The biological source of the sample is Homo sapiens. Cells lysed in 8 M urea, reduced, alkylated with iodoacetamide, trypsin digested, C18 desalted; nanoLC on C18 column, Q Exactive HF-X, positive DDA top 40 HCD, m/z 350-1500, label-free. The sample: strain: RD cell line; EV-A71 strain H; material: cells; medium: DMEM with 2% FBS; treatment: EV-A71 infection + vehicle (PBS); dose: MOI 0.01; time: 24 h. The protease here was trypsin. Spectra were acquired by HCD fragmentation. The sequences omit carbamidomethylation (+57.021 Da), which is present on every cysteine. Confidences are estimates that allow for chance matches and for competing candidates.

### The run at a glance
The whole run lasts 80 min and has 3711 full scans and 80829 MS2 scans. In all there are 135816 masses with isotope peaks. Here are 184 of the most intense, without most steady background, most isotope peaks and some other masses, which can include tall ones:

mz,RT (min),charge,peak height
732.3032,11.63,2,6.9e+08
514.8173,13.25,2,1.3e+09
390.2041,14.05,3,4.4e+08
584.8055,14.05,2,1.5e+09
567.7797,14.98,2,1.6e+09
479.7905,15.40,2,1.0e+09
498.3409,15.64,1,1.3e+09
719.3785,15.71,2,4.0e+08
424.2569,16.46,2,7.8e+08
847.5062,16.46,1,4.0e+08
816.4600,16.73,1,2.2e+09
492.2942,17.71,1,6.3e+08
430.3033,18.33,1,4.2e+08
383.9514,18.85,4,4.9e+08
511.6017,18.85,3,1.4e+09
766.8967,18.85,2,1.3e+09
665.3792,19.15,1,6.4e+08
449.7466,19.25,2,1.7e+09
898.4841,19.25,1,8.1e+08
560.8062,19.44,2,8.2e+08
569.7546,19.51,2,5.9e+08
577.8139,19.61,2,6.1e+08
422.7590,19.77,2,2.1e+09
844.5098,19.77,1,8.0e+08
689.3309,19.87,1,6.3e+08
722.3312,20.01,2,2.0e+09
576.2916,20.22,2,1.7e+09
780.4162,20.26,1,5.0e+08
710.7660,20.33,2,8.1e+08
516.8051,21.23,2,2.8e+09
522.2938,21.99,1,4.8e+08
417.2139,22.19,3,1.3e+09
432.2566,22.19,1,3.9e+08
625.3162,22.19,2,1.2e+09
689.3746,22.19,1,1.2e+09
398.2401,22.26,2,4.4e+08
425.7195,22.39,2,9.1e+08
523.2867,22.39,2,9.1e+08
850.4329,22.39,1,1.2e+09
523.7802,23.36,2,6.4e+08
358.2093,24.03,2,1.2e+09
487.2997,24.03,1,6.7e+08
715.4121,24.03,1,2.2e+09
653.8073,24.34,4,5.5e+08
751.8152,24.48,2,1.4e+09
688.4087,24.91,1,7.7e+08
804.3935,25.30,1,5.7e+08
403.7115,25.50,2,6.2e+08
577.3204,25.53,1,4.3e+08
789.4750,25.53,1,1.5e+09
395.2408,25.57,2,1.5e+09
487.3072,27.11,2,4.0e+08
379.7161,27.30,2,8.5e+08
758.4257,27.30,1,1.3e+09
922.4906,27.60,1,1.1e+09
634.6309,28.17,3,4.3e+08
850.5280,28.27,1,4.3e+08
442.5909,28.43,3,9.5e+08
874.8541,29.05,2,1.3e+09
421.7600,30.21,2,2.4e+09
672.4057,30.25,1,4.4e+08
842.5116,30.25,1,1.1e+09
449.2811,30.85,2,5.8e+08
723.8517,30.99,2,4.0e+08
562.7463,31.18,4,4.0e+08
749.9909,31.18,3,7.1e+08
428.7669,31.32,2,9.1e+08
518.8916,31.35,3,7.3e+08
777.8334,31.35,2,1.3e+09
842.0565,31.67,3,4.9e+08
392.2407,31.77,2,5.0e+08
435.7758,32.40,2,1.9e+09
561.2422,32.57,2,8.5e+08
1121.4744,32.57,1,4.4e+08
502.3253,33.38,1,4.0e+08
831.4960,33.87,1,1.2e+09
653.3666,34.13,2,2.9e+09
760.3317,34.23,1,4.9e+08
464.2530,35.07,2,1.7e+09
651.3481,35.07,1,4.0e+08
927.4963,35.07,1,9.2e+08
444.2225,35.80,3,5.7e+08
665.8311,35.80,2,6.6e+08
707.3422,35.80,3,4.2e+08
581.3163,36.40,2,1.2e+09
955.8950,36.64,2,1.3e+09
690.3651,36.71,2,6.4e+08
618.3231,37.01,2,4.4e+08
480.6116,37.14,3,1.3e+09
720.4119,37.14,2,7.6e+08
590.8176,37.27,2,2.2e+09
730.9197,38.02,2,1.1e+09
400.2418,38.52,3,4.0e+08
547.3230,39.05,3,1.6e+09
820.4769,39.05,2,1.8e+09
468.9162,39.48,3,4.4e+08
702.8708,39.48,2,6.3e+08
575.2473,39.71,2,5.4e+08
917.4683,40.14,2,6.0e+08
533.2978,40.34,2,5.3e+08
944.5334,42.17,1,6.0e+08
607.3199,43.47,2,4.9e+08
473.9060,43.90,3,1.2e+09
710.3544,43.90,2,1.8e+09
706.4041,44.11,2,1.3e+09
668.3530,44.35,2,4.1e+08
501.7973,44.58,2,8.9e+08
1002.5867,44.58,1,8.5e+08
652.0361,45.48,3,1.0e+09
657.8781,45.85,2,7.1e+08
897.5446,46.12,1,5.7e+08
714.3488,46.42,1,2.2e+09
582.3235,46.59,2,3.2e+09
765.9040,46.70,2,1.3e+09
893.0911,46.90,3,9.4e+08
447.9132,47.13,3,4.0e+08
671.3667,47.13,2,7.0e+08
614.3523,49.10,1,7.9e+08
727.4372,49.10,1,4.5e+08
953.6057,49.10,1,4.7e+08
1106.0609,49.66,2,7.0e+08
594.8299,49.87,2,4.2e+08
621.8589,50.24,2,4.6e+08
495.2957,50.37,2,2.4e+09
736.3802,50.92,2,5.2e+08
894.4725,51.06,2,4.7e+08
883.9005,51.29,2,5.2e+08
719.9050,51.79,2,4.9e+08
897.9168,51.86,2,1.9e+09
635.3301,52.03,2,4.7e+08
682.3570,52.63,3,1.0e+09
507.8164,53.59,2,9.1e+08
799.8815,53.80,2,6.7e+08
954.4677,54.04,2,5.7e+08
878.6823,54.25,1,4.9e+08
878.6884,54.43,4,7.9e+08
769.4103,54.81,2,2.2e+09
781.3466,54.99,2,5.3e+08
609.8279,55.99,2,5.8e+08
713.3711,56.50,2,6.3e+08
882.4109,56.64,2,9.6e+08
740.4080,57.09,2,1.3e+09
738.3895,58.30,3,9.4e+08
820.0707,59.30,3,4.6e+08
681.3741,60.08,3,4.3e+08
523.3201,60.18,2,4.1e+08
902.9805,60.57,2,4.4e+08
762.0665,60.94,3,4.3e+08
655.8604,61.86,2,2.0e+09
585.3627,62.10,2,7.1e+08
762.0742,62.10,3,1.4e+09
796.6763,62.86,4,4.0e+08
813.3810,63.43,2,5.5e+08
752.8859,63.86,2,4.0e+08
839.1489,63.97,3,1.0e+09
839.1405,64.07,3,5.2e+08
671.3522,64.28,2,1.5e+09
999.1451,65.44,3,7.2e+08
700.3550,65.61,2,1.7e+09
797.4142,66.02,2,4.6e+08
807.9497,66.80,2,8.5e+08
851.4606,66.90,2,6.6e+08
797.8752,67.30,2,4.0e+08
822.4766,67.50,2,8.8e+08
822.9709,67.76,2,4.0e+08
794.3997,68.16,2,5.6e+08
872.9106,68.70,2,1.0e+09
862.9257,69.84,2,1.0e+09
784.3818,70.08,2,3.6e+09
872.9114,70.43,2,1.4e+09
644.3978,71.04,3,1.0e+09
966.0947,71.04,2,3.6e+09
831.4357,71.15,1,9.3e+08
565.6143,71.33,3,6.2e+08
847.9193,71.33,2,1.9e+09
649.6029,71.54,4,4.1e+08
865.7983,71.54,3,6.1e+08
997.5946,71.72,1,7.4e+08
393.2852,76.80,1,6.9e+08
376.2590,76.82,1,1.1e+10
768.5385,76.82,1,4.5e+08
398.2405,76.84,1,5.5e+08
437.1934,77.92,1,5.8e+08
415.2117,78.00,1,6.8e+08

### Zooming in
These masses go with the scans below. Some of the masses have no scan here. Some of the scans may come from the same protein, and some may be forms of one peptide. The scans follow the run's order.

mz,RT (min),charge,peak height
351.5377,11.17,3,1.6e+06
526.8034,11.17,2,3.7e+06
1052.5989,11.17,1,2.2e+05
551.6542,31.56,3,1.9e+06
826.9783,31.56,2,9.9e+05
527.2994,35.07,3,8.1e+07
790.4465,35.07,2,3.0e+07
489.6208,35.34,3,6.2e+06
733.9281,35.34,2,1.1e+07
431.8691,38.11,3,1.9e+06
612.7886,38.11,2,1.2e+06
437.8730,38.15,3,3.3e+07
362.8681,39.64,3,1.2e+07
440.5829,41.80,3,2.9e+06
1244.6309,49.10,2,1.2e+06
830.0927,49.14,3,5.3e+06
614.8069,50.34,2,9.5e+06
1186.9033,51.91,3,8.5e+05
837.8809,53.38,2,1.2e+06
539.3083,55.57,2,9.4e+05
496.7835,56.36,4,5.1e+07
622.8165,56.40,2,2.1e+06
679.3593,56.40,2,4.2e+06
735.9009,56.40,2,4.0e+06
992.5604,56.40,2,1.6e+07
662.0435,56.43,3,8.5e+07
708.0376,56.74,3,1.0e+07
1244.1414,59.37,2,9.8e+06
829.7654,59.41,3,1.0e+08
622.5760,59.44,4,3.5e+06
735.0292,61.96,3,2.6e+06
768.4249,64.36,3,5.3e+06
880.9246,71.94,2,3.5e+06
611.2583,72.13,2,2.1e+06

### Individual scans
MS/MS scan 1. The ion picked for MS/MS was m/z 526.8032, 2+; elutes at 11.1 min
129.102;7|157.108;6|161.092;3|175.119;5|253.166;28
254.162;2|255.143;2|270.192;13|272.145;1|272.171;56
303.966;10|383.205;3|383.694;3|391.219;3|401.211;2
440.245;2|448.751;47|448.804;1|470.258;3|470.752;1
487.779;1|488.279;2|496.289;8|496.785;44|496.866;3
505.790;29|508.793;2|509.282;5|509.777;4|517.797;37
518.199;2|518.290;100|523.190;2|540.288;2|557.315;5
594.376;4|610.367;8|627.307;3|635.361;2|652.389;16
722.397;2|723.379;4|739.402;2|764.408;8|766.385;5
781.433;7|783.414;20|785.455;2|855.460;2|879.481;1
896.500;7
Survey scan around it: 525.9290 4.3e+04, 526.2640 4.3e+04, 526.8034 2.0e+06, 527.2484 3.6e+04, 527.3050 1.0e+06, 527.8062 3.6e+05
Assigned peaks: y1-H2O at 157.108 | y1 at 175.119 | b2-NH3 at 253.166 | y2-H2O at 254.162 | y2-NH3 at 255.143 | b2 at 270.192 | y2 at 272.171 | y3-H2O at 383.205 | y6-NH3(2+) at 383.694 | b6(2+) at 391.219 | y3 at 401.211 | y7(2+) at 470.258 | b4 at 496.289 | prec-H2O(2+) at 517.797 | prec-NH3(2+) at 518.290 | y4-NH3 at 540.288 | y4 at 557.315 | b5-NH3 at 635.361 | b5 at 652.389 | b6-NH3 at 764.408 | y6-NH3 at 766.385 | b6 at 781.433 | y6 at 783.414
Peptide: LRPEREPR [0.99]
From: Transcription intermediary factor 1-beta (TRIM28, Q13263)

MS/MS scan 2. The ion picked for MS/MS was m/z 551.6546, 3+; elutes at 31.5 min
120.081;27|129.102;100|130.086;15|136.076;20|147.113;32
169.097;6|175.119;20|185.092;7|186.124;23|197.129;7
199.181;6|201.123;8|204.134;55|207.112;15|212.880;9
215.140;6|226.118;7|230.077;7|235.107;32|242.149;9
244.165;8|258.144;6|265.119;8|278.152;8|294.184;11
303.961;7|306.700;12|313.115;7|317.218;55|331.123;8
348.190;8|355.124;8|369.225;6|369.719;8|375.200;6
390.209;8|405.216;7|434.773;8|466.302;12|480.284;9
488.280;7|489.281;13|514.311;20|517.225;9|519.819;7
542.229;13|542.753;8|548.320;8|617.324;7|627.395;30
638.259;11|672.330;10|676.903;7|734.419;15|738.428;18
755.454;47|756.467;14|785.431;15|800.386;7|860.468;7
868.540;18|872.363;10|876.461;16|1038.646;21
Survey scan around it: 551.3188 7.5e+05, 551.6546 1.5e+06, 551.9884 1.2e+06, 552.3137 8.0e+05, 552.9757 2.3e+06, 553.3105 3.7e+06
Assigned peaks: y1-H2O at 129.102 | y1-NH3 at 130.086 | y1 at 147.113 | b2-NH3 at 169.097 | b2 at 186.124 | y2 at 244.165 | internal TVG at 258.144 | internal N(deam)NT-H2O at 313.115 | internal N(deam)NT at 331.123 | y6-NH3(2+) at 369.719 | y7(2+) at 434.773 | y4 at 514.311 | y9(2+) at 519.819 | y5 at 627.395 | b7 at 672.330 | y12(2+) at 676.903 | y13(2+) at 734.419 | y6-NH3 at 738.428 | y6 at 755.454 | y7 at 868.540 | y9 at 1038.646
Peptide: GKN(deam)NTVGLIQLNRPK [0.85] or GKNN(deam)TVGLIQLNRPK [0.15]
From: Enoyl-CoA hydratase, mitochondrial (ECHS1, P30084)

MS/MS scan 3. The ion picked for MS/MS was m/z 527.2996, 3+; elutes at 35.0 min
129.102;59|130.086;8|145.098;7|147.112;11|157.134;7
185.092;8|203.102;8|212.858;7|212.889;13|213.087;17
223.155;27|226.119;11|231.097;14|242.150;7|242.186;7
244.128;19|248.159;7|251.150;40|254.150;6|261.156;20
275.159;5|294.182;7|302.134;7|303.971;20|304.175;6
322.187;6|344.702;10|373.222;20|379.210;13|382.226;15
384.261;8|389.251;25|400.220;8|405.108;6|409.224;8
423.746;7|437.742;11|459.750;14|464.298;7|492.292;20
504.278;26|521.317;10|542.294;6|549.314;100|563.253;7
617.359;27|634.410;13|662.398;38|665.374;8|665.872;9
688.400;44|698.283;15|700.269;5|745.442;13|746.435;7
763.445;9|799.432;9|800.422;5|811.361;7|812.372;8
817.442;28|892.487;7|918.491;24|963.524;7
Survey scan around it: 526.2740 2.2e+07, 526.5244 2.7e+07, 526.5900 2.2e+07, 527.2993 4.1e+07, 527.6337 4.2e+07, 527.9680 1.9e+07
Assigned peaks: y1-H2O at 129.102 | y1-NH3 at 130.086 | y1 at 147.112 | internal TE-CO at 203.102 | internal TE-H2O at 213.087 | a2 at 223.155 | internal TE at 231.097 | internal LAG at 242.150 | y2-NH3 at 244.128 | b2 at 251.150 | y2 at 261.156 | b6(2+) at 275.159 | internal TEA at 302.134 | b3-H2O at 304.175 | b3 at 322.187 | y6(2+) at 344.702 | b8-H2O(2+) at 373.222 | b4 at 379.210 | b8(2+) at 382.226 | y3 at 389.251 | y7-H2O(2+) at 400.220 | y7(2+) at 409.224 | b9-H2O(2+) at 437.742 | y8(2+) at 459.750 | a5 at 464.298 | b5 at 492.292 | y4 at 504.278 | a6 at 521.317 | b6 at 549.314 | y5 at 617.359 | b7 at 662.398 | y13(2+) at 665.374 | y13(2+) 13C at 665.872 | y6 at 688.400 | b8-H2O at 745.442 | b8 at 763.445 | y7-H2O at 799.432 | y7-NH3 at 800.422 | y7 at 817.442 | b9 at 892.487 | y8 at 918.491 | b10 at 963.524
Peptide: HLAGLGLTEAIDKNK [0.99]
From: Serpin H1 (SERPINH1, P50454)

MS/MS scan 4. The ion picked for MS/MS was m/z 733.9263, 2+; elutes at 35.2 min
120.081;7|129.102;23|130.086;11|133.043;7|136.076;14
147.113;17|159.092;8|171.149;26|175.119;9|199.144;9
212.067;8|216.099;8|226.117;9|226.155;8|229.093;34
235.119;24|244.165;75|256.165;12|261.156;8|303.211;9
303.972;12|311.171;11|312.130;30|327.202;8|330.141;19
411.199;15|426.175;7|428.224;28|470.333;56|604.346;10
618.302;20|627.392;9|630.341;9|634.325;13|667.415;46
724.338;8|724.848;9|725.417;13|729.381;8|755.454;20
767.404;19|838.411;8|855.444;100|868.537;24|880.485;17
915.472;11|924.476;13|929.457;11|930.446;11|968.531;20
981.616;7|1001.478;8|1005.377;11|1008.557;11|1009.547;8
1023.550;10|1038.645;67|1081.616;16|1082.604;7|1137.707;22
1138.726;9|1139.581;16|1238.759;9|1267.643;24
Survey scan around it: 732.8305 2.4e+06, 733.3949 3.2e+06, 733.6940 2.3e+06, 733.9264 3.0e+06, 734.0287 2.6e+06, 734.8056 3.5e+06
Compared with scan 2, the neutral mass is about 186.10 Da lighter. Shared peaks include that scan's y1, y2, y5, y6, y7 and y9.
Assigned peaks: y1-H2O at 129.102 | y1-NH3 at 130.086 | y1 at 147.113 | b2-NH3 at 212.067 | y2-H2O at 226.155 | b2 at 229.093 | y2 at 244.165 | b3-H2O at 312.130 | b3 at 330.141 | b4-H2O at 411.199 | y5 at 627.392 | prec-NH3(2+) at 725.417 | y6 at 755.454 | y7 at 868.537 | y8 at 981.616 | y9 at 1038.645 | y10 at 1137.707 | y11 at 1238.759
Peptide: NNTVGLIQLNRPK [0.99]
From: Enoyl-CoA hydratase, mitochondrial (ECHS1, P30084)

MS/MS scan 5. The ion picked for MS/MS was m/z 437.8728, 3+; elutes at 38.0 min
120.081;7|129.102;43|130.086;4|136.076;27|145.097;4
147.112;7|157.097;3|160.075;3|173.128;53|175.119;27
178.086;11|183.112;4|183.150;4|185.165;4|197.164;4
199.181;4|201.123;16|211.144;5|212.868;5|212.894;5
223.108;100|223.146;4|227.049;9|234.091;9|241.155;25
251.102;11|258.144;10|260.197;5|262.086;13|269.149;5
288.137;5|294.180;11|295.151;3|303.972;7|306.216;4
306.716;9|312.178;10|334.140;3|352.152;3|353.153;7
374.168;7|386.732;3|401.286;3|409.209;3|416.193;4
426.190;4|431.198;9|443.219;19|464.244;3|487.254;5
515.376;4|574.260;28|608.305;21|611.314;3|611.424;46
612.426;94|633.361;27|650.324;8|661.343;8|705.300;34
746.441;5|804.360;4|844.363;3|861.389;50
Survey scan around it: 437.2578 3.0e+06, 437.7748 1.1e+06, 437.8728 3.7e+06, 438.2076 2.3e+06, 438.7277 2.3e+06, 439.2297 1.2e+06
Assigned peaks: immonium Y at 136.076 | y1 at 175.119 | a2 at 223.108 | b2 at 251.102 | internal TVG at 258.144 | internal GVM at 288.137 | y2-NH3 at 295.151 | y2 at 312.178 | b3-H2O at 334.140 | b3 at 352.152 | y5(2+) at 353.153 | y3-NH3 at 426.190 | y7(2+) at 431.198 | y3 at 443.219 | y4 at 574.260 | y5 at 705.300 | y6 at 804.360 | y7-NH3 at 844.363 | y7 at 861.389
Peptide: SYTVGVMMMHR [0.99]
From: Serpin H1 (SERPINH1, P50454)

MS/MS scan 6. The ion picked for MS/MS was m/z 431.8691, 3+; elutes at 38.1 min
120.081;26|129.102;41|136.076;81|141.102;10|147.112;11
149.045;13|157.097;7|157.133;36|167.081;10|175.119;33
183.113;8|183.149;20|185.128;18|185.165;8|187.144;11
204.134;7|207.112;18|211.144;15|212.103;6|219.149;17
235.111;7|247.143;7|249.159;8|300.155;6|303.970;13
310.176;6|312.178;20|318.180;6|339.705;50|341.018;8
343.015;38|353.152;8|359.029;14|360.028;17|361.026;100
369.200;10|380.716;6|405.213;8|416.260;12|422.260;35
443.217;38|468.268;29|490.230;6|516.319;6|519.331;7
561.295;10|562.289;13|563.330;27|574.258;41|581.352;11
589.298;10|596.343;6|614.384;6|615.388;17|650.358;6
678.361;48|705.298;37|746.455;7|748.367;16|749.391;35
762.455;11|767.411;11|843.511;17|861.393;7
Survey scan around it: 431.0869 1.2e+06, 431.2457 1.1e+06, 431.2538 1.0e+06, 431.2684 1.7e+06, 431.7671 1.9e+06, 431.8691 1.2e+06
Relative to scan 5, this peptide measures about 18.01 Da lighter. Recurring here: scan 5's y1, y2, y3, y4, y5, y5(2+) and y7.
Assigned peaks: immonium Y at 136.076 | y1 at 175.119 | y2 at 312.178 | y5(2+) at 353.152 | y3 at 443.217 | b5 at 490.230 | y4 at 574.258 | b6 at 589.298 | y5 at 705.298 | y7 at 861.393
Peptide: SYT(-h2o)VGVMMMHR [0.55] or S(-h2o)YTVGVMMMHR [0.30]
From: Serpin H1 (SERPINH1, P50454)

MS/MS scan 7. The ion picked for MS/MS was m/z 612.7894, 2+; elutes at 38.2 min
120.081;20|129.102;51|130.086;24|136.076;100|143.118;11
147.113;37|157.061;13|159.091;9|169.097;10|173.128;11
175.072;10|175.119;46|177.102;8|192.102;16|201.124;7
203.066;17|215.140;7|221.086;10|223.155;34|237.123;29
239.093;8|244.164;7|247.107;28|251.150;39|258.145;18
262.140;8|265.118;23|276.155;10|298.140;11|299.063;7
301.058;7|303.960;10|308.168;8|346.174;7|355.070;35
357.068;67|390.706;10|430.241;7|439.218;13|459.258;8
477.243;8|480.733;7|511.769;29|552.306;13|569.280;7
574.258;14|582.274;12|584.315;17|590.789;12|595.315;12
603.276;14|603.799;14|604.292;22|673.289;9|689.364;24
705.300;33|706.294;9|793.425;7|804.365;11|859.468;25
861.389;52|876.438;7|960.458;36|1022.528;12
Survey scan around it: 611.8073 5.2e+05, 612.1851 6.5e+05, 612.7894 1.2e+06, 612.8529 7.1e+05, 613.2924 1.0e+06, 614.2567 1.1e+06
Compared with scan 5, this peptide measures about 87.03 Da lighter. Recurring here: that scan's y1, y4, y5, y6 and y7. Moved by the same mass: that scan's b3 to 265.118 (b2 here).
Assigned peaks: immonium Y at 136.076 | y1 at 175.119 | a2 at 237.123 | b2-H2O at 247.107 | internal TVG at 258.145 | b2 at 265.118 | b3-H2O at 346.174 | y8(2+) at 480.733 | y4 at 574.258 | y5 at 705.300 | y6 at 804.365 | y7 at 861.389 | y8 at 960.458
Peptide: YTVGVMMMHR [0.99]
From: Serpin H1 (SERPINH1, P50454)

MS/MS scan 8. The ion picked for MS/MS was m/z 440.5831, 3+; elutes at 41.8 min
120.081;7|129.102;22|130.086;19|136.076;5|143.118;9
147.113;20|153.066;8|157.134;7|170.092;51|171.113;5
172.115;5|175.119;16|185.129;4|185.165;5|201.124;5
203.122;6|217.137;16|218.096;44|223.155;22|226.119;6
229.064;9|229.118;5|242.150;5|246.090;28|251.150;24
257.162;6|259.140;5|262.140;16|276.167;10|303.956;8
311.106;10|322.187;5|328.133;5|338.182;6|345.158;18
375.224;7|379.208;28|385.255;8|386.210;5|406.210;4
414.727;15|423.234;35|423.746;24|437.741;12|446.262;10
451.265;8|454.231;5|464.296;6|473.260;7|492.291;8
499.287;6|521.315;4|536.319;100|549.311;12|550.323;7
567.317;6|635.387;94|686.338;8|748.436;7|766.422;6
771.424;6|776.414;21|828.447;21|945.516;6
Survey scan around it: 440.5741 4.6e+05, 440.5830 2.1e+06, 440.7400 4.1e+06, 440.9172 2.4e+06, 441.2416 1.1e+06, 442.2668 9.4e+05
Relative to scan 3, this peptide measures about 260.15 Da lighter. Shared peaks include scan 3's b2, b3, b4, b5, b6 and y1.
Assigned peaks: y1-H2O at 129.102 | y1-NH3 at 130.086 | y1 at 147.113 | a2 at 223.155 | internal LAG at 242.150 | b2 at 251.150 | y2 at 262.140 | b3 at 322.187 | y3 at 375.224 | b4 at 379.208 | y8-NH3(2+) at 406.210 | y8(2+) at 414.727 | b9(2+) at 437.741 | y4 at 446.262 | a5 at 464.296 | b10(2+) at 473.260 | b5 at 492.291 | a6 at 521.315 | b6 at 549.311 | y7 at 771.424 | y8 at 828.447 | b10 at 945.516
Peptide: HLAGLGLT(-h2o)EAIDK [0.60] or HLAGLGLTE(-h2o)AIDK [0.25]
From: Serpin H1 (SERPINH1, P50454)

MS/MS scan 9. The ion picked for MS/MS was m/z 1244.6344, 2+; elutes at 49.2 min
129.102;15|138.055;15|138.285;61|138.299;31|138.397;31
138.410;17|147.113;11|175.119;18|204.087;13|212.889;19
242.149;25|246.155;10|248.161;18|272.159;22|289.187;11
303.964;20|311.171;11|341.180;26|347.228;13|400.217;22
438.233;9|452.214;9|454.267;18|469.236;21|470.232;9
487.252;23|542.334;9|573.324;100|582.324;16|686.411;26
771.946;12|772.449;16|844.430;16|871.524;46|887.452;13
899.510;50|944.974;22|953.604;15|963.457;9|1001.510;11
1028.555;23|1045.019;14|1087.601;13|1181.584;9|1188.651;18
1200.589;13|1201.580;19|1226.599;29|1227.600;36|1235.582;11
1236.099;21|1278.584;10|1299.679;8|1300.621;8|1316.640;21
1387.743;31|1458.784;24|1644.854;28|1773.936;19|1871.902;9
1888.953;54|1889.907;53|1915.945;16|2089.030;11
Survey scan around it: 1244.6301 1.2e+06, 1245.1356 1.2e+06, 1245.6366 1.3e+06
Assigned peaks: y1-H2O at 129.102 | y1 at 147.113 | internal LQ at 242.149 | y2 at 248.161 | b3 at 272.159 | y3 at 347.228 | b4 at 400.217 | b5-H2O at 469.236 | b5-NH3 at 470.232 | b5 at 487.252 | y5 at 573.324 | b6-H2O at 582.324 | y6 at 686.411 | y8 at 871.524 | y16(2+) at 887.452 | y17(2+) at 944.974 | y18(2+) at 1001.510 | y19(2+) at 1045.019 | y10 at 1087.601 | y11 at 1188.651 | y12-NH3 at 1299.679 | b12 at 1300.621 | y13 at 1387.743 | y14 at 1458.784 | y15 at 1644.854 | y17-NH3 at 1871.902 | y17 at 1888.953 | b18 at 1915.945 | y19 at 2089.030
Peptide: SALQSIN(deam)EWAAQTTDGKLPEVTK [0.95]
From: Serpin H1 (SERPINH1, P50454)

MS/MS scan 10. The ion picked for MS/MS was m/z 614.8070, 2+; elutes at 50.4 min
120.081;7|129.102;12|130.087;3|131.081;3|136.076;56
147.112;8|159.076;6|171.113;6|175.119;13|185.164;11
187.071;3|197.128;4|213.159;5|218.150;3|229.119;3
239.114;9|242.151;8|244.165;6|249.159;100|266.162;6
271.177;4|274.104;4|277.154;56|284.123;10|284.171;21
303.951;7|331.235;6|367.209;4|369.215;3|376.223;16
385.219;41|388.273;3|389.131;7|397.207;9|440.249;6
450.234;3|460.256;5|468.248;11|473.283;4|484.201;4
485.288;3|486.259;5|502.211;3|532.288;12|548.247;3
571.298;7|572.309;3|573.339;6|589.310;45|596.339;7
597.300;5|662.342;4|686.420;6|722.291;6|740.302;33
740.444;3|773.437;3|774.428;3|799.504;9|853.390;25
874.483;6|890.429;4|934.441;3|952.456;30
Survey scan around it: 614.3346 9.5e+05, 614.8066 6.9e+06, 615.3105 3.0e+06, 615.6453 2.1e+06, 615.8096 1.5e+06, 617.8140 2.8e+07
Assigned peaks: none made
Peptide: unassigned

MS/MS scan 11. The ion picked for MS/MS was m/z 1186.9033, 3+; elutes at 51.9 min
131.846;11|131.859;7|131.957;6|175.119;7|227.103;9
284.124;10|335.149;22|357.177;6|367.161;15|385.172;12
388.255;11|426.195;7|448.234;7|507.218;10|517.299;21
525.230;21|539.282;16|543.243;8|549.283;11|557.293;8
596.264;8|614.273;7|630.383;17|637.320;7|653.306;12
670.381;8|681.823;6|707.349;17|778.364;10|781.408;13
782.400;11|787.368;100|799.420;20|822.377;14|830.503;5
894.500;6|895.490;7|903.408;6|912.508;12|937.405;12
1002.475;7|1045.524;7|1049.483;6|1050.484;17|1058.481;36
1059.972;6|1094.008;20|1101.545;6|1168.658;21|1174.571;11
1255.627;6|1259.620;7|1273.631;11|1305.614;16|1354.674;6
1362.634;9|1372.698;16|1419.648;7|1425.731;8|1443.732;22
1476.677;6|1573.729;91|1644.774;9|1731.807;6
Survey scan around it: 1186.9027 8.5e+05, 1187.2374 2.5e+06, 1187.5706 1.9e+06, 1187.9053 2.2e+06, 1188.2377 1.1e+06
Assigned peaks: y1 at 175.119 | internal PE at 227.103 | internal PEG at 284.124 | y2 at 335.149 | internal TSAP at 357.177 | internal PEGT at 385.172 | y3 at 448.234 | internal PEGTSA at 543.243 | y4 at 549.283 | y11-NH3(2+) at 596.264 | y12(2+) at 653.306 | y13(2+) at 681.823 | y6 at 707.349 | y16-H2O(2+) at 778.364 | y16(2+) at 787.368 | y7 at 822.377 | y8 at 937.405 | b12 at 1045.524 | y22-H2O(2+) at 1049.483 | y9 at 1050.484 | y22(2+) at 1058.481 | y23(2+) at 1094.008 | b13 at 1174.571 | b14-H2O at 1255.627 | b14 at 1273.631 | y12 at 1305.614 | b15-H2O at 1354.674 | y13 at 1362.634 | b15 at 1372.698 | y14 at 1419.648 | b16-H2O at 1425.731 | b16 at 1443.732 | y15 at 1476.677 | y16 at 1573.729 | y17 at 1644.774 | y18 at 1731.807
Peptide: LASPSGSTSSGLEVVAPEGTSAPGGGPGTLDDSATICR [0.99]
From: Transcription intermediary factor 1-beta (TRIM28, Q13263)

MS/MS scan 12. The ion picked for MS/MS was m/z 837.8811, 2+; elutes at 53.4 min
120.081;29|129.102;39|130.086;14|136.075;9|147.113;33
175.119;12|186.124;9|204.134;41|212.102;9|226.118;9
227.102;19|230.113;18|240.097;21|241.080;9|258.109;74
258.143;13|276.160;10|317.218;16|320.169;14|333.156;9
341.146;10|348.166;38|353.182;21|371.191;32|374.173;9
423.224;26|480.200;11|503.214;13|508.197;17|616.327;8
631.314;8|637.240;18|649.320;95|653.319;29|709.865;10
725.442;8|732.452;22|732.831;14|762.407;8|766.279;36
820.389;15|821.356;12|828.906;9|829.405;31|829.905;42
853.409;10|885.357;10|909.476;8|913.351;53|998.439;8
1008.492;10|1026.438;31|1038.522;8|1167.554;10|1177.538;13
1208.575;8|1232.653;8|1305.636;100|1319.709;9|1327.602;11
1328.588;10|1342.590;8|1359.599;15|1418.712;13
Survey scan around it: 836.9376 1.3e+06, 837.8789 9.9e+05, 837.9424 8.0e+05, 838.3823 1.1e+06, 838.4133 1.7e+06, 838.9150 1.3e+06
Assigned peaks: immonium F at 120.081 | y1-H2O at 129.102 | y1-NH3 at 130.086 | y1 at 147.113 | y2-H2O at 258.143 | y2 at 276.160 | a3 at 320.169 | b3 at 348.166 | internal PEF at 374.173 | y3 at 423.224 | a4 at 480.200 | internal PEFE at 503.214 | b4 at 508.197 | y5-H2O at 631.314 | b5 at 637.240 | y5 at 649.320 | y11(2+) at 732.831 | y6 at 762.407 | b6 at 766.279 | a7 at 885.357 | y7 at 909.476 | b7 at 913.351 | a8 at 998.439 | b8 at 1026.438 | y8 at 1038.522 | y9 at 1167.554 | y10 at 1327.602
Peptide: (pyro)-QVHCEEFIPEFEK [0.99]
From: Tubulin--tyrosine ligase-like protein 12 (TTLL12, Q14166)

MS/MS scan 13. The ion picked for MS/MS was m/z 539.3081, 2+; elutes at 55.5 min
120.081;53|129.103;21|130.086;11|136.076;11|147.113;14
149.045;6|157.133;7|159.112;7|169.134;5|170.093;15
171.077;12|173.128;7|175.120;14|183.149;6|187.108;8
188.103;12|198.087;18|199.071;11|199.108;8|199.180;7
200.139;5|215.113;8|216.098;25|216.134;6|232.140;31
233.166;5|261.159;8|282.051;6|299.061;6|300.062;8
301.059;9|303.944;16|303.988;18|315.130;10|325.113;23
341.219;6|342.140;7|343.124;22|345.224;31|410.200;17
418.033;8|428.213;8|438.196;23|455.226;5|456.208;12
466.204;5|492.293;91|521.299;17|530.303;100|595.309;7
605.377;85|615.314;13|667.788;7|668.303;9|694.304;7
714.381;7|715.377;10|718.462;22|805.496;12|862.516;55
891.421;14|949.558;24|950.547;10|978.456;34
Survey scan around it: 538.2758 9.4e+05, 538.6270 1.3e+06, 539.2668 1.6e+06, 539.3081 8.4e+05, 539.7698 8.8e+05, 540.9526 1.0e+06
Assigned peaks: immonium F at 120.081 | y1 at 175.120 | a2 at 188.103 | b2-H2O at 198.087 | b2-NH3 at 199.071 | y2-NH3 at 215.113 | b2 at 216.098 | y2 at 232.140 | internal LF-CO at 233.166 | internal LF at 261.159 | b4-H2O at 342.140 | b4-NH3 at 343.124 | y3 at 345.224 | b5-H2O at 455.226 | b5-NH3 at 456.208 | y4 at 492.293 | prec-H2O(2+) at 530.303 | y5 at 605.377 | b7-H2O at 715.377 | y6 at 718.462 | y7 at 805.496 | y8 at 862.516
Peptide: QSGSLLFIGR [0.99]
From: Serpin H1 (SERPINH1, P50454)

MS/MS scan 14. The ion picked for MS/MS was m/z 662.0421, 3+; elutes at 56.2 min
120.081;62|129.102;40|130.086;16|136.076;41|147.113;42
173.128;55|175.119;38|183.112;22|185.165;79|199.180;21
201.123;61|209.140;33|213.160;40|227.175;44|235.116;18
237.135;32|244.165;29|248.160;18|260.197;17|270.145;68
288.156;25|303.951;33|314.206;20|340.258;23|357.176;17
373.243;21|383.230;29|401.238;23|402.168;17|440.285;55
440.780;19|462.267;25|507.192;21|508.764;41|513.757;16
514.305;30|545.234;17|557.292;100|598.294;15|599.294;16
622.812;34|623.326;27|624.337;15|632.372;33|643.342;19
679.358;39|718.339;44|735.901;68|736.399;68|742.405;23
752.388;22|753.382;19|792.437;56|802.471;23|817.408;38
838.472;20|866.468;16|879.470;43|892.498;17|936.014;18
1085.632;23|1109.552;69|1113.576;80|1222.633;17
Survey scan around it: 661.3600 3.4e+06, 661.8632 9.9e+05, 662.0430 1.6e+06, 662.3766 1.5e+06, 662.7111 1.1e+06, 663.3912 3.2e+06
Assigned peaks: a2 at 173.128 | y1 at 175.119 | b2-H2O at 183.112 | internal LI-CO at 199.180 | b2 at 201.123 | internal HV-CO at 209.140 | internal LI at 227.175 | internal HV at 237.135 | b3-H2O at 270.145 | b3 at 288.156 | internal SLI at 314.206 | internal LII at 340.258 | a4 at 373.243 | b4-H2O at 383.230 | b4 at 401.238 | y8(2+) at 508.764 | y4 at 514.305 | y9(2+) at 557.292 | y10(2+) at 622.812 | y5 at 643.342 | y11(2+) at 679.358 | b13(2+) at 735.901 | b13(2+) 13C at 736.399 | y6 at 742.405 | y13(2+) at 792.437 | y7 at 879.470 | y15(2+) at 892.498 | y16(2+) at 936.014 | y9 at 1113.576
Peptide: LSSLIILMPHHVEPLER [0.99]
From: Serpin H1 (SERPINH1, P50454)

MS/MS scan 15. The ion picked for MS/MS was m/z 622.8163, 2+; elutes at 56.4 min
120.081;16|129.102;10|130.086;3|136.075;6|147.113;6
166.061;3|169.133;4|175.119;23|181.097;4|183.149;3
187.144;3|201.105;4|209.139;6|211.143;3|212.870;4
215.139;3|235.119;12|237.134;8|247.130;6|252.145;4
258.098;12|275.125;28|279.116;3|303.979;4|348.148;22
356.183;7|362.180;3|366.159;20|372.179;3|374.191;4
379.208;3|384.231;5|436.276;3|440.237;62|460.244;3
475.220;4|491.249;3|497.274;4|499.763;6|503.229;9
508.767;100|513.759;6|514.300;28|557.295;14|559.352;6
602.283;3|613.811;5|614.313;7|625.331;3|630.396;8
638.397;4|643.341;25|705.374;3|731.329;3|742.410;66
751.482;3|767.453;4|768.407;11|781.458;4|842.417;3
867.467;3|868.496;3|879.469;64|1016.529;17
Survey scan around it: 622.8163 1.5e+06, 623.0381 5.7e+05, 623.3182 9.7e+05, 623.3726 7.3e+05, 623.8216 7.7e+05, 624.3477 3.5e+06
Compared with scan 14, this peptide measures about 739.49 Da lighter. The two peak together, so the shorter may have broken off the longer in the ion source. Recurring here: scan 14's y1, y4, y5, y6, y7, y8(2+) and y9(2+).
Assigned peaks: y1 at 175.119 | internal PL-CO at 183.149 | a2 at 201.105 | internal HV-CO at 209.139 | internal PL at 211.143 | internal PH at 235.119 | internal HV at 237.134 | internal HH-CO at 247.130 | internal HH at 275.125 | b3-H2O at 348.148 | b3 at 366.159 | internal PHH at 372.179 | internal HHV at 374.191 | y7(2+) at 440.237 | y4-NH3 at 497.274 | y8-H2O(2+) at 499.763 | y8(2+) at 508.767 | y4 at 514.300 | y9(2+) at 557.295 | b5 at 602.283 | prec-H2O(2+) at 613.811 | prec-H2O(2+) 13C at 614.313 | y5-H2O at 625.331 | y5 at 643.341 | b6 at 731.329 | y6 at 742.410 | y7 at 879.469 | y8 at 1016.529
Peptide: MPHHVEPLER [0.99]
From: Serpin H1 (SERPINH1, P50454)

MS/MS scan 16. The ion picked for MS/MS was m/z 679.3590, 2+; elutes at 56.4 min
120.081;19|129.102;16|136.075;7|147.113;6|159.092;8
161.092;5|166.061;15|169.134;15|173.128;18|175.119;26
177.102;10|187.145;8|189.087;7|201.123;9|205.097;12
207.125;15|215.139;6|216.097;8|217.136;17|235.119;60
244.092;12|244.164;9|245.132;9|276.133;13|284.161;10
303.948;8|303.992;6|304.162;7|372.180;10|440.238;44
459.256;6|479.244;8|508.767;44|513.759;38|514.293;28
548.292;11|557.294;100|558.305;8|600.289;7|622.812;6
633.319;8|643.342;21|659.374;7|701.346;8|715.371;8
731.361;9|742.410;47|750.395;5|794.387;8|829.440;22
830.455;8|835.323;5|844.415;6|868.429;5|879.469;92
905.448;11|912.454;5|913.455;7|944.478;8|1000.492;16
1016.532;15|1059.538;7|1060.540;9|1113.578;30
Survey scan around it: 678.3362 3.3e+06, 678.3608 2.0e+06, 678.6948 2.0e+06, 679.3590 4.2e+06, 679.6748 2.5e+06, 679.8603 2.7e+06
Relative to scan 15, this peptide measures about 113.09 Da heavier. The two peak together, so the shorter may have broken off the longer in the ion source. The peaks in common include scan 15's y4, y5, y6, y7, y7(2+), y8, y8(2+) and y9(2+). Moved by the same mass: scan 15's b3 to 479.244 (b4 here), b5 to 715.371 (b6 here), b6 to 844.415 (b7 here).
Assigned peaks: y1 at 175.119 | internal PH-CO at 207.125 | a2 at 217.136 | internal PH at 235.119 | b2 at 245.132 | y2 at 304.162 | internal PHH at 372.180 | y7(2+) at 440.238 | b4 at 479.244 | y8(2+) at 508.767 | y4 at 514.293 | y9-H2O(2+) at 548.292 | y9(2+) at 557.294 | internal PHHVE at 600.289 | y10(2+) at 622.812 | y5 at 643.342 | b6 at 715.371 | y6 at 742.410 | b7 at 844.415 | y7 at 879.469 | y8 at 1016.532 | y9 at 1113.578
Peptide: LMPHHVEPLER [0.99]
From: Serpin H1 (SERPINH1, P50454)

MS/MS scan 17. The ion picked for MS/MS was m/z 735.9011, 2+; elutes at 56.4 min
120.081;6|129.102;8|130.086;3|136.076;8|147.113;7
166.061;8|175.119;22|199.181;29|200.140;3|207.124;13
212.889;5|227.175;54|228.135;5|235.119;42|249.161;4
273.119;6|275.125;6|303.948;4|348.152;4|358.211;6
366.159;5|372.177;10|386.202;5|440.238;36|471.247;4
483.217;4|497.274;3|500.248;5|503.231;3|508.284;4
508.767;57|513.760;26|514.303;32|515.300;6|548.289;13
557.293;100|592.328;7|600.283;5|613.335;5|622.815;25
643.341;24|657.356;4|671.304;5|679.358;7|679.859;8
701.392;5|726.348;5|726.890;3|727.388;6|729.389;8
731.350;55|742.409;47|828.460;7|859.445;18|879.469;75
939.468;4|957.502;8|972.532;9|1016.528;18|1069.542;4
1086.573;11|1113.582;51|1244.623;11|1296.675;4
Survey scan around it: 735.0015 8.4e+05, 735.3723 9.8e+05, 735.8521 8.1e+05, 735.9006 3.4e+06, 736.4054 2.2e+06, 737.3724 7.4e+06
Against scan 16, the neutral mass is about 113.08 Da heavier. The two peak together, so the shorter may have broken off the longer in the ion source. Shared peaks include scan 16's y6, y7, y7(2+), y8, y8(2+), y9, y9(2+) and y10(2+). Shifted by that mass: that scan's b4 to 592.328 (b5 here), b6 to 828.460 (b7 here), b7 to 957.502 (b8 here).
Assigned peaks: y1 at 175.119 | a2 at 199.181 | internal PH-CO at 207.124 | b2 at 227.175 | internal PH at 235.119 | internal HH at 275.125 | internal MPH at 366.159 | internal PHH at 372.177 | y7(2+) at 440.238 | internal PHHV at 471.247 | y4-NH3 at 497.274 | y8(2+) at 508.767 | y4 at 514.303 | y9-H2O(2+) at 548.289 | y9(2+) at 557.293 | b5 at 592.328 | y10(2+) at 622.815 | y5 at 643.341 | y11(2+) at 679.358 | y11(2+) 13C at 679.859 | a6 at 701.392 | prec-H2O(2+) at 726.890 | prec-NH3(2+) at 727.388 | b6 at 729.389 | y6 at 742.409 | b7 at 828.460 | y7 at 879.469 | b8 at 957.502 | y8 at 1016.528 | y9 at 1113.582 | y10 at 1244.623 | b11 at 1296.675
Peptide: ILMPHHVEPLER [0.99]
From: Serpin H1 (SERPINH1, P50454)

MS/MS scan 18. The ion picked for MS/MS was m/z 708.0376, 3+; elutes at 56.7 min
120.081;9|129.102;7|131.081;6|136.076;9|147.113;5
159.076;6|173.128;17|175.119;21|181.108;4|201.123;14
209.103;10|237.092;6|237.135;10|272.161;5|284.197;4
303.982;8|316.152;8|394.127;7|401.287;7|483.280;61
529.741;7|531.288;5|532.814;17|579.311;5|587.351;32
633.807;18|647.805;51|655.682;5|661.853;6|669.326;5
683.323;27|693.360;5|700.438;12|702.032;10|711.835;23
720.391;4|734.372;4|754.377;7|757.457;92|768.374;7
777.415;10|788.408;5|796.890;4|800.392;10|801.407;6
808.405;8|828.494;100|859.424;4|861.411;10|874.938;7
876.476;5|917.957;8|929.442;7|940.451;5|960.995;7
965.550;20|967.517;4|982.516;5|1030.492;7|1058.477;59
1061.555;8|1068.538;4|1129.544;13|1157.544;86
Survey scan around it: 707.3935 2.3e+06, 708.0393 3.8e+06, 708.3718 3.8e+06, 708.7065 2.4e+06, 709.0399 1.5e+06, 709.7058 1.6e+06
Assigned peaks: a2 at 131.081 | b2 at 159.076 | y1 at 175.119 | internal HA-CO at 181.108 | internal HA at 209.103 | internal VH at 237.135 | y3 at 401.287 | y9(2+) at 483.280 | b9(2+) at 529.741 | y10(2+) at 532.814 | y5 at 587.351 | b11(2+) at 647.805 | y12(2+) at 661.853 | b12(2+) at 683.323 | y6 at 700.438 | prec-H2O(3+) at 702.032 | b13(2+) at 711.835 | y7 at 757.457 | b14(2+) at 768.374 | b15(2+) at 796.890 | b7 at 800.392 | y8 at 828.494 | b16(2+) at 861.411 | b17(2+) at 917.957 | b8 at 929.442 | y9 at 965.550 | y17(2+) at 982.516 | b9 at 1058.477 | prec(2+) at 1061.555 | a10 at 1129.544 | b10 at 1157.544
Peptide: SAEQLRDEEVHAGLGELLR [0.99]
From: Serpin H1 (SERPINH1, P50454)

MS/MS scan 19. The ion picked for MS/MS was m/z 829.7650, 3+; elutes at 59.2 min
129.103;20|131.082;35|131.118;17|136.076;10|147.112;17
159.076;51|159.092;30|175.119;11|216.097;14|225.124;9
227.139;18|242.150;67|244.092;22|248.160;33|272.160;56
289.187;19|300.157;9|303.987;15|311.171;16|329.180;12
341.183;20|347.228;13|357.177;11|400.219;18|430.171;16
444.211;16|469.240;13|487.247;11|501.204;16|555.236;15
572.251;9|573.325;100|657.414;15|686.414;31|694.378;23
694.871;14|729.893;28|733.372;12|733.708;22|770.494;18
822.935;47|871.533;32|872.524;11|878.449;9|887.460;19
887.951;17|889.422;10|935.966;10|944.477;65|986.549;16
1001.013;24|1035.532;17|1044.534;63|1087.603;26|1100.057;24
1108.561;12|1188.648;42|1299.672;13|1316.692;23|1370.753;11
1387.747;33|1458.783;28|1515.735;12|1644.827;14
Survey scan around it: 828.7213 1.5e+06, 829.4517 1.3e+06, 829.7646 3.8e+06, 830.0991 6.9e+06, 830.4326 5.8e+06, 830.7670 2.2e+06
Relative to scan 9, the neutral mass is about 0.98 Da lighter. The peaks in common include that scan's y5, y6, y8, y10, y11, y13, y14 and y16(2+). Moved by the same mass, divided by the ion's charge: scan 9's y17(2+) to 944.477, y18(2+) to 1001.013, y19(2+) to 1044.534.
Assigned peaks: y1-H2O at 129.103 | a2 at 131.082 | y1 at 147.112 | b2 at 159.076 | immonium W at 159.092 | internal QS at 216.097 | internal LQ at 242.150 | internal NE at 244.092 | y2 at 248.160 | b3 at 272.160 | internal LQS-H2O at 311.171 | internal LQS at 329.180 | y3 at 347.228 | internal INE at 357.177 | b4 at 400.219 | internal NEW at 430.171 | internal SINE at 444.211 | b5-H2O at 469.240 | b5 at 487.247 | y5 at 573.325 | y6 at 686.414 | y13(2+) at 694.378 | y14(2+) at 729.893 | y15(2+) at 822.935 | y8 at 871.533 | y16-H2O(2+) at 878.449 | y16(2+) at 887.460 | y17-NH3(2+) at 935.966 | y17(2+) at 944.477 | y9 at 986.549 | y18(2+) at 1001.013 | y19-H2O(2+) at 1035.532 | y19(2+) at 1044.534 | y10 at 1087.603 | y20-NH3(2+) at 1100.057 | y20(2+) at 1108.561 | y11 at 1188.648 | y12-NH3 at 1299.672 | y12 at 1316.692 | y13 at 1387.747 | y14 at 1458.783
Peptide: SALQSINEWAAQTTDGKLPEVTK [0.99]
From: Serpin H1 (SERPINH1, P50454)

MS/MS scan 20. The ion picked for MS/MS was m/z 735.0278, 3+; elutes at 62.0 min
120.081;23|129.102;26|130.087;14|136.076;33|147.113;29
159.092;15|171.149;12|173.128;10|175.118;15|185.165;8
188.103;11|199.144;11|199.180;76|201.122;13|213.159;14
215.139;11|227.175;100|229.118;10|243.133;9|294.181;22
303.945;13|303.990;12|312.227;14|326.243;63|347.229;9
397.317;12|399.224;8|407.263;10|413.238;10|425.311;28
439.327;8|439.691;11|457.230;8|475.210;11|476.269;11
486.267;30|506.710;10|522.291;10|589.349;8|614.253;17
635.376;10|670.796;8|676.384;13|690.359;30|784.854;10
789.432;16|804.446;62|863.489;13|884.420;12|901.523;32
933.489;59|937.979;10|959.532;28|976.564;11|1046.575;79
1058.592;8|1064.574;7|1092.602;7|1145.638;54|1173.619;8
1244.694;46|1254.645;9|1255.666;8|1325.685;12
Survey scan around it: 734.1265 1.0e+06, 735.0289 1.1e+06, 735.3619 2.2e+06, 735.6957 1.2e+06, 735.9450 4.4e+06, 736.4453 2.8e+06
Assigned peaks: immonium F at 120.081 | y1-H2O at 129.102 | y1-NH3 at 130.087 | immonium Y at 136.076 | y1 at 147.113 | a2 at 188.103 | y2 at 294.181 | y3 at 407.263 | b8(2+) at 439.691 | internal DLEV at 457.230 | b9(2+) at 475.210 | y4 at 522.291 | b11(2+) at 614.253 | y5 at 635.376 | b12(2+) at 670.796 | b14(2+) at 784.854 | y7 at 863.489 | y8 at 976.564 | y11 at 1325.685
Peptide: NTHATTHN(deam)AYDLEVIDIFK [0.50] or N(deam)THATTHNAYDLEVIDIFK [0.45]
From: Poly [ADP-ribose] polymerase 1 (PARP1, P09874)

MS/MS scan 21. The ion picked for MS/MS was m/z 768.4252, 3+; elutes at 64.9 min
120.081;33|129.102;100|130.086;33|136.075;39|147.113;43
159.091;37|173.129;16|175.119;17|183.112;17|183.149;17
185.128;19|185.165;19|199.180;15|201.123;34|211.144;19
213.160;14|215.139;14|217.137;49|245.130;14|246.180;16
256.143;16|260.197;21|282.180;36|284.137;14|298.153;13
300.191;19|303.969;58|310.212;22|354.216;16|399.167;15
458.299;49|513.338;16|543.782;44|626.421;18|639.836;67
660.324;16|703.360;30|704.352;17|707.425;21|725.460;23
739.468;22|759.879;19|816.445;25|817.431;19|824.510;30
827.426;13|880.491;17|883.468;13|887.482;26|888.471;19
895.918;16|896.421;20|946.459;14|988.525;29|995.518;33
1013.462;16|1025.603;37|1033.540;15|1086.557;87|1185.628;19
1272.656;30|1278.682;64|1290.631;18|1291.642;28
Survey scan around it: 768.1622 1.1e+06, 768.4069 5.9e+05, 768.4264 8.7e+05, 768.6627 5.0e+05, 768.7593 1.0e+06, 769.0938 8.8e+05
Assigned peaks: y1-H2O at 129.102 | y1-NH3 at 130.086 | immonium Y at 136.075 | y1 at 147.113 | immonium W at 159.091 | internal PWD at 399.167 | y4 at 458.299 | b5 at 513.338 | b6 at 626.421 | y10(2+) at 639.836 | y7 at 880.491 | y8 at 995.518 | b10 at 1025.603
Peptide: KSILALVDGQPWDMYKPLTK [0.90]
From: Large ribosomal subunit protein mL39 (MRPL39, Q9NYK5)

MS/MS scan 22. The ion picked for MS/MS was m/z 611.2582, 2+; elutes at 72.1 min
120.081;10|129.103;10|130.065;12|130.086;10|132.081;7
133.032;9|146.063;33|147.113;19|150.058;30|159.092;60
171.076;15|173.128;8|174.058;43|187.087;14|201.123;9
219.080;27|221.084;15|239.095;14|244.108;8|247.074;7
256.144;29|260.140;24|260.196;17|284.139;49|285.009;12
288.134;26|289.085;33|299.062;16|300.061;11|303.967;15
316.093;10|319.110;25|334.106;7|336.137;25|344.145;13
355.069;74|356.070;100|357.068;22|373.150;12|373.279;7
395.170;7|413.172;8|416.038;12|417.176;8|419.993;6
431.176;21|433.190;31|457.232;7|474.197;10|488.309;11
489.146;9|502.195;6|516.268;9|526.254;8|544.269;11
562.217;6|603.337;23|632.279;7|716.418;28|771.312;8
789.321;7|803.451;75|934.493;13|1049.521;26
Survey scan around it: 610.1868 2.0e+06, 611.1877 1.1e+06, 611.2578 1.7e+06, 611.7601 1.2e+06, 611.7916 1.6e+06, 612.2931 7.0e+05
Assigned peaks: y1 at 150.058 | immonium W at 159.092 | a2 at 260.140 | b2 at 288.134 | y2 at 336.137 | b3 at 417.176 | y3 at 433.190 | b4 at 474.197 | b6-H2O at 771.312 | b6 at 789.321
Peptide: TWEGWEPWM [0.99]
From: DNA-dependent protein kinase catalytic subunit (PRKDC, P78527)

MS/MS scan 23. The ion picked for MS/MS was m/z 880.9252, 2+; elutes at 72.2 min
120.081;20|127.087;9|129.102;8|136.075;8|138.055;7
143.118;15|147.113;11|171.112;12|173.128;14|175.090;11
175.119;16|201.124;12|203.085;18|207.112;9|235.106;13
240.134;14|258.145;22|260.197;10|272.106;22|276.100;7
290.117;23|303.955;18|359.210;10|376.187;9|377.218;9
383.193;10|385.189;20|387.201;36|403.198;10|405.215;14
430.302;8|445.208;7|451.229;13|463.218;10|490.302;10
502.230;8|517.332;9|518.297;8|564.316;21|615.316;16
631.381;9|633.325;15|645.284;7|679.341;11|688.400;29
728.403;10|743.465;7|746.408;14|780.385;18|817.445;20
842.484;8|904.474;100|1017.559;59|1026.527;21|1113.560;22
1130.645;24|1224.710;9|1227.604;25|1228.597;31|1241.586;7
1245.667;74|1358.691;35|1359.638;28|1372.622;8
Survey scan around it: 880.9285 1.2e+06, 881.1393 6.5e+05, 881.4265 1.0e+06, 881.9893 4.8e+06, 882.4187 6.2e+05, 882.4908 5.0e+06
Assigned peaks: immonium F at 120.081 | a2 at 175.090 | y1 at 175.119 | b2 at 203.085 | b3-H2O at 272.106 | b3 at 290.117 | internal DIF at 376.187 | b4-H2O at 385.189 | b4 at 403.198 | y3 at 451.229 | internal FVTD at 463.218 | y4 at 564.316 | y5 at 679.341 | y6 at 780.385 | y8 at 1026.527 | y9 at 1113.560 | y10 at 1227.604 | y10 13C at 1228.597
Peptide: AMSIMNSFVTDIFER [0.99]
From: Histone H2B type 1-A (H2BC1, Q96A08)

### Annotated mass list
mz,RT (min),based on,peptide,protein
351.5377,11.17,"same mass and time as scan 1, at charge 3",LRPEREPR,TRIM28
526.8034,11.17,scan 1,LRPEREPR,TRIM28
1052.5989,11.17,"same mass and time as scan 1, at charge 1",LRPEREPR,TRIM28
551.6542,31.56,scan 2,GKN(deam)NTVGLIQLNRPK (site uncertain),ECHS1
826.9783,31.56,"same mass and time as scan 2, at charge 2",GKN(deam)NTVGLIQLNRPK (site uncertain),ECHS1
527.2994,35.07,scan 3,HLAGLGLTEAIDKNK,SERPINH1
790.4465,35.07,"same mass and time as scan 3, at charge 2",HLAGLGLTEAIDKNK,SERPINH1
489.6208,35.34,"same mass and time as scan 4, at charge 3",NNTVGLIQLNRPK,ECHS1
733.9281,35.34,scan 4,NNTVGLIQLNRPK,ECHS1
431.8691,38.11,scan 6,SYT(-h2o)VGVMMMHR (site uncertain),SERPINH1
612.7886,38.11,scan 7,YTVGVMMMHR,SERPINH1
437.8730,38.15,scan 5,SYTVGVMMMHR,SERPINH1
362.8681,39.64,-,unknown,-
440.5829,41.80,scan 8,HLAGLGLT(-h2o)EAIDK (site uncertain),SERPINH1
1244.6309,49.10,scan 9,SALQSIN(deam)EWAAQTTDGKLPEVTK,SERPINH1
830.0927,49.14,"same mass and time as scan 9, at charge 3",SALQSIN(deam)EWAAQTTDGKLPEVTK,SERPINH1
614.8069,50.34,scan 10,unknown,-
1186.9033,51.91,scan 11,LASPSGSTSSGLEVVAPEGTSAPGGGPGTLDDSATICR,TRIM28
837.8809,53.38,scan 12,(pyro)-QVHCEEFIPEFEK,TTLL12
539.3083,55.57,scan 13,QSGSLLFIGR,SERPINH1
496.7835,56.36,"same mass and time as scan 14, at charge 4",LSSLIILMPHHVEPLER,SERPINH1
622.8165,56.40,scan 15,MPHHVEPLER,SERPINH1
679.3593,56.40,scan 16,LMPHHVEPLER,SERPINH1
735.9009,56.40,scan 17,ILMPHHVEPLER,SERPINH1
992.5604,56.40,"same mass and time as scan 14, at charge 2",LSSLIILMPHHVEPLER,SERPINH1
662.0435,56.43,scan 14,LSSLIILMPHHVEPLER,SERPINH1
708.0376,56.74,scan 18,SAEQLRDEEVHAGLGELLR,SERPINH1
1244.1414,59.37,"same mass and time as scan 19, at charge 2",SALQSINEWAAQTTDGKLPEVTK,SERPINH1
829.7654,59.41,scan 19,SALQSINEWAAQTTDGKLPEVTK,SERPINH1
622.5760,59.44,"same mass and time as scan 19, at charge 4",SALQSINEWAAQTTDGKLPEVTK,SERPINH1
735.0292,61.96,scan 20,NTHATTHN(deam)AYDLEVIDIFK (site uncertain),PARP1
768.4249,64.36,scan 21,KSILALVDGQPWDMYKPLTK,MRPL39
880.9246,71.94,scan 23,AMSIMNSFVTDIFER,H2BC1
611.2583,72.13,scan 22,TWEGWEPWM,PRKDC

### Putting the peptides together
- Scans 1 and 11: 2 peptides of Transcription intermediary factor 1-beta (TRIM28, Q13263). These scans cover residues 72-79 and 592-629 of its 835 residues.
- Scans 2 and 4: 2 peptides of Enoyl-CoA hydratase, mitochondrial (ECHS1, P30084). These scans cover residues 42-56 of its 290 residues.
- Scans 3, 5, 6, 7, 8, 9, 13, 14, 15, 16, 17, 18 and 19: 11 peptides of Serpin H1 (SERPINH1, P50454). These scans cover residues 98-116, 168-190, 229-239, 264-280, 320-334 and 396-405 of its 418 residues.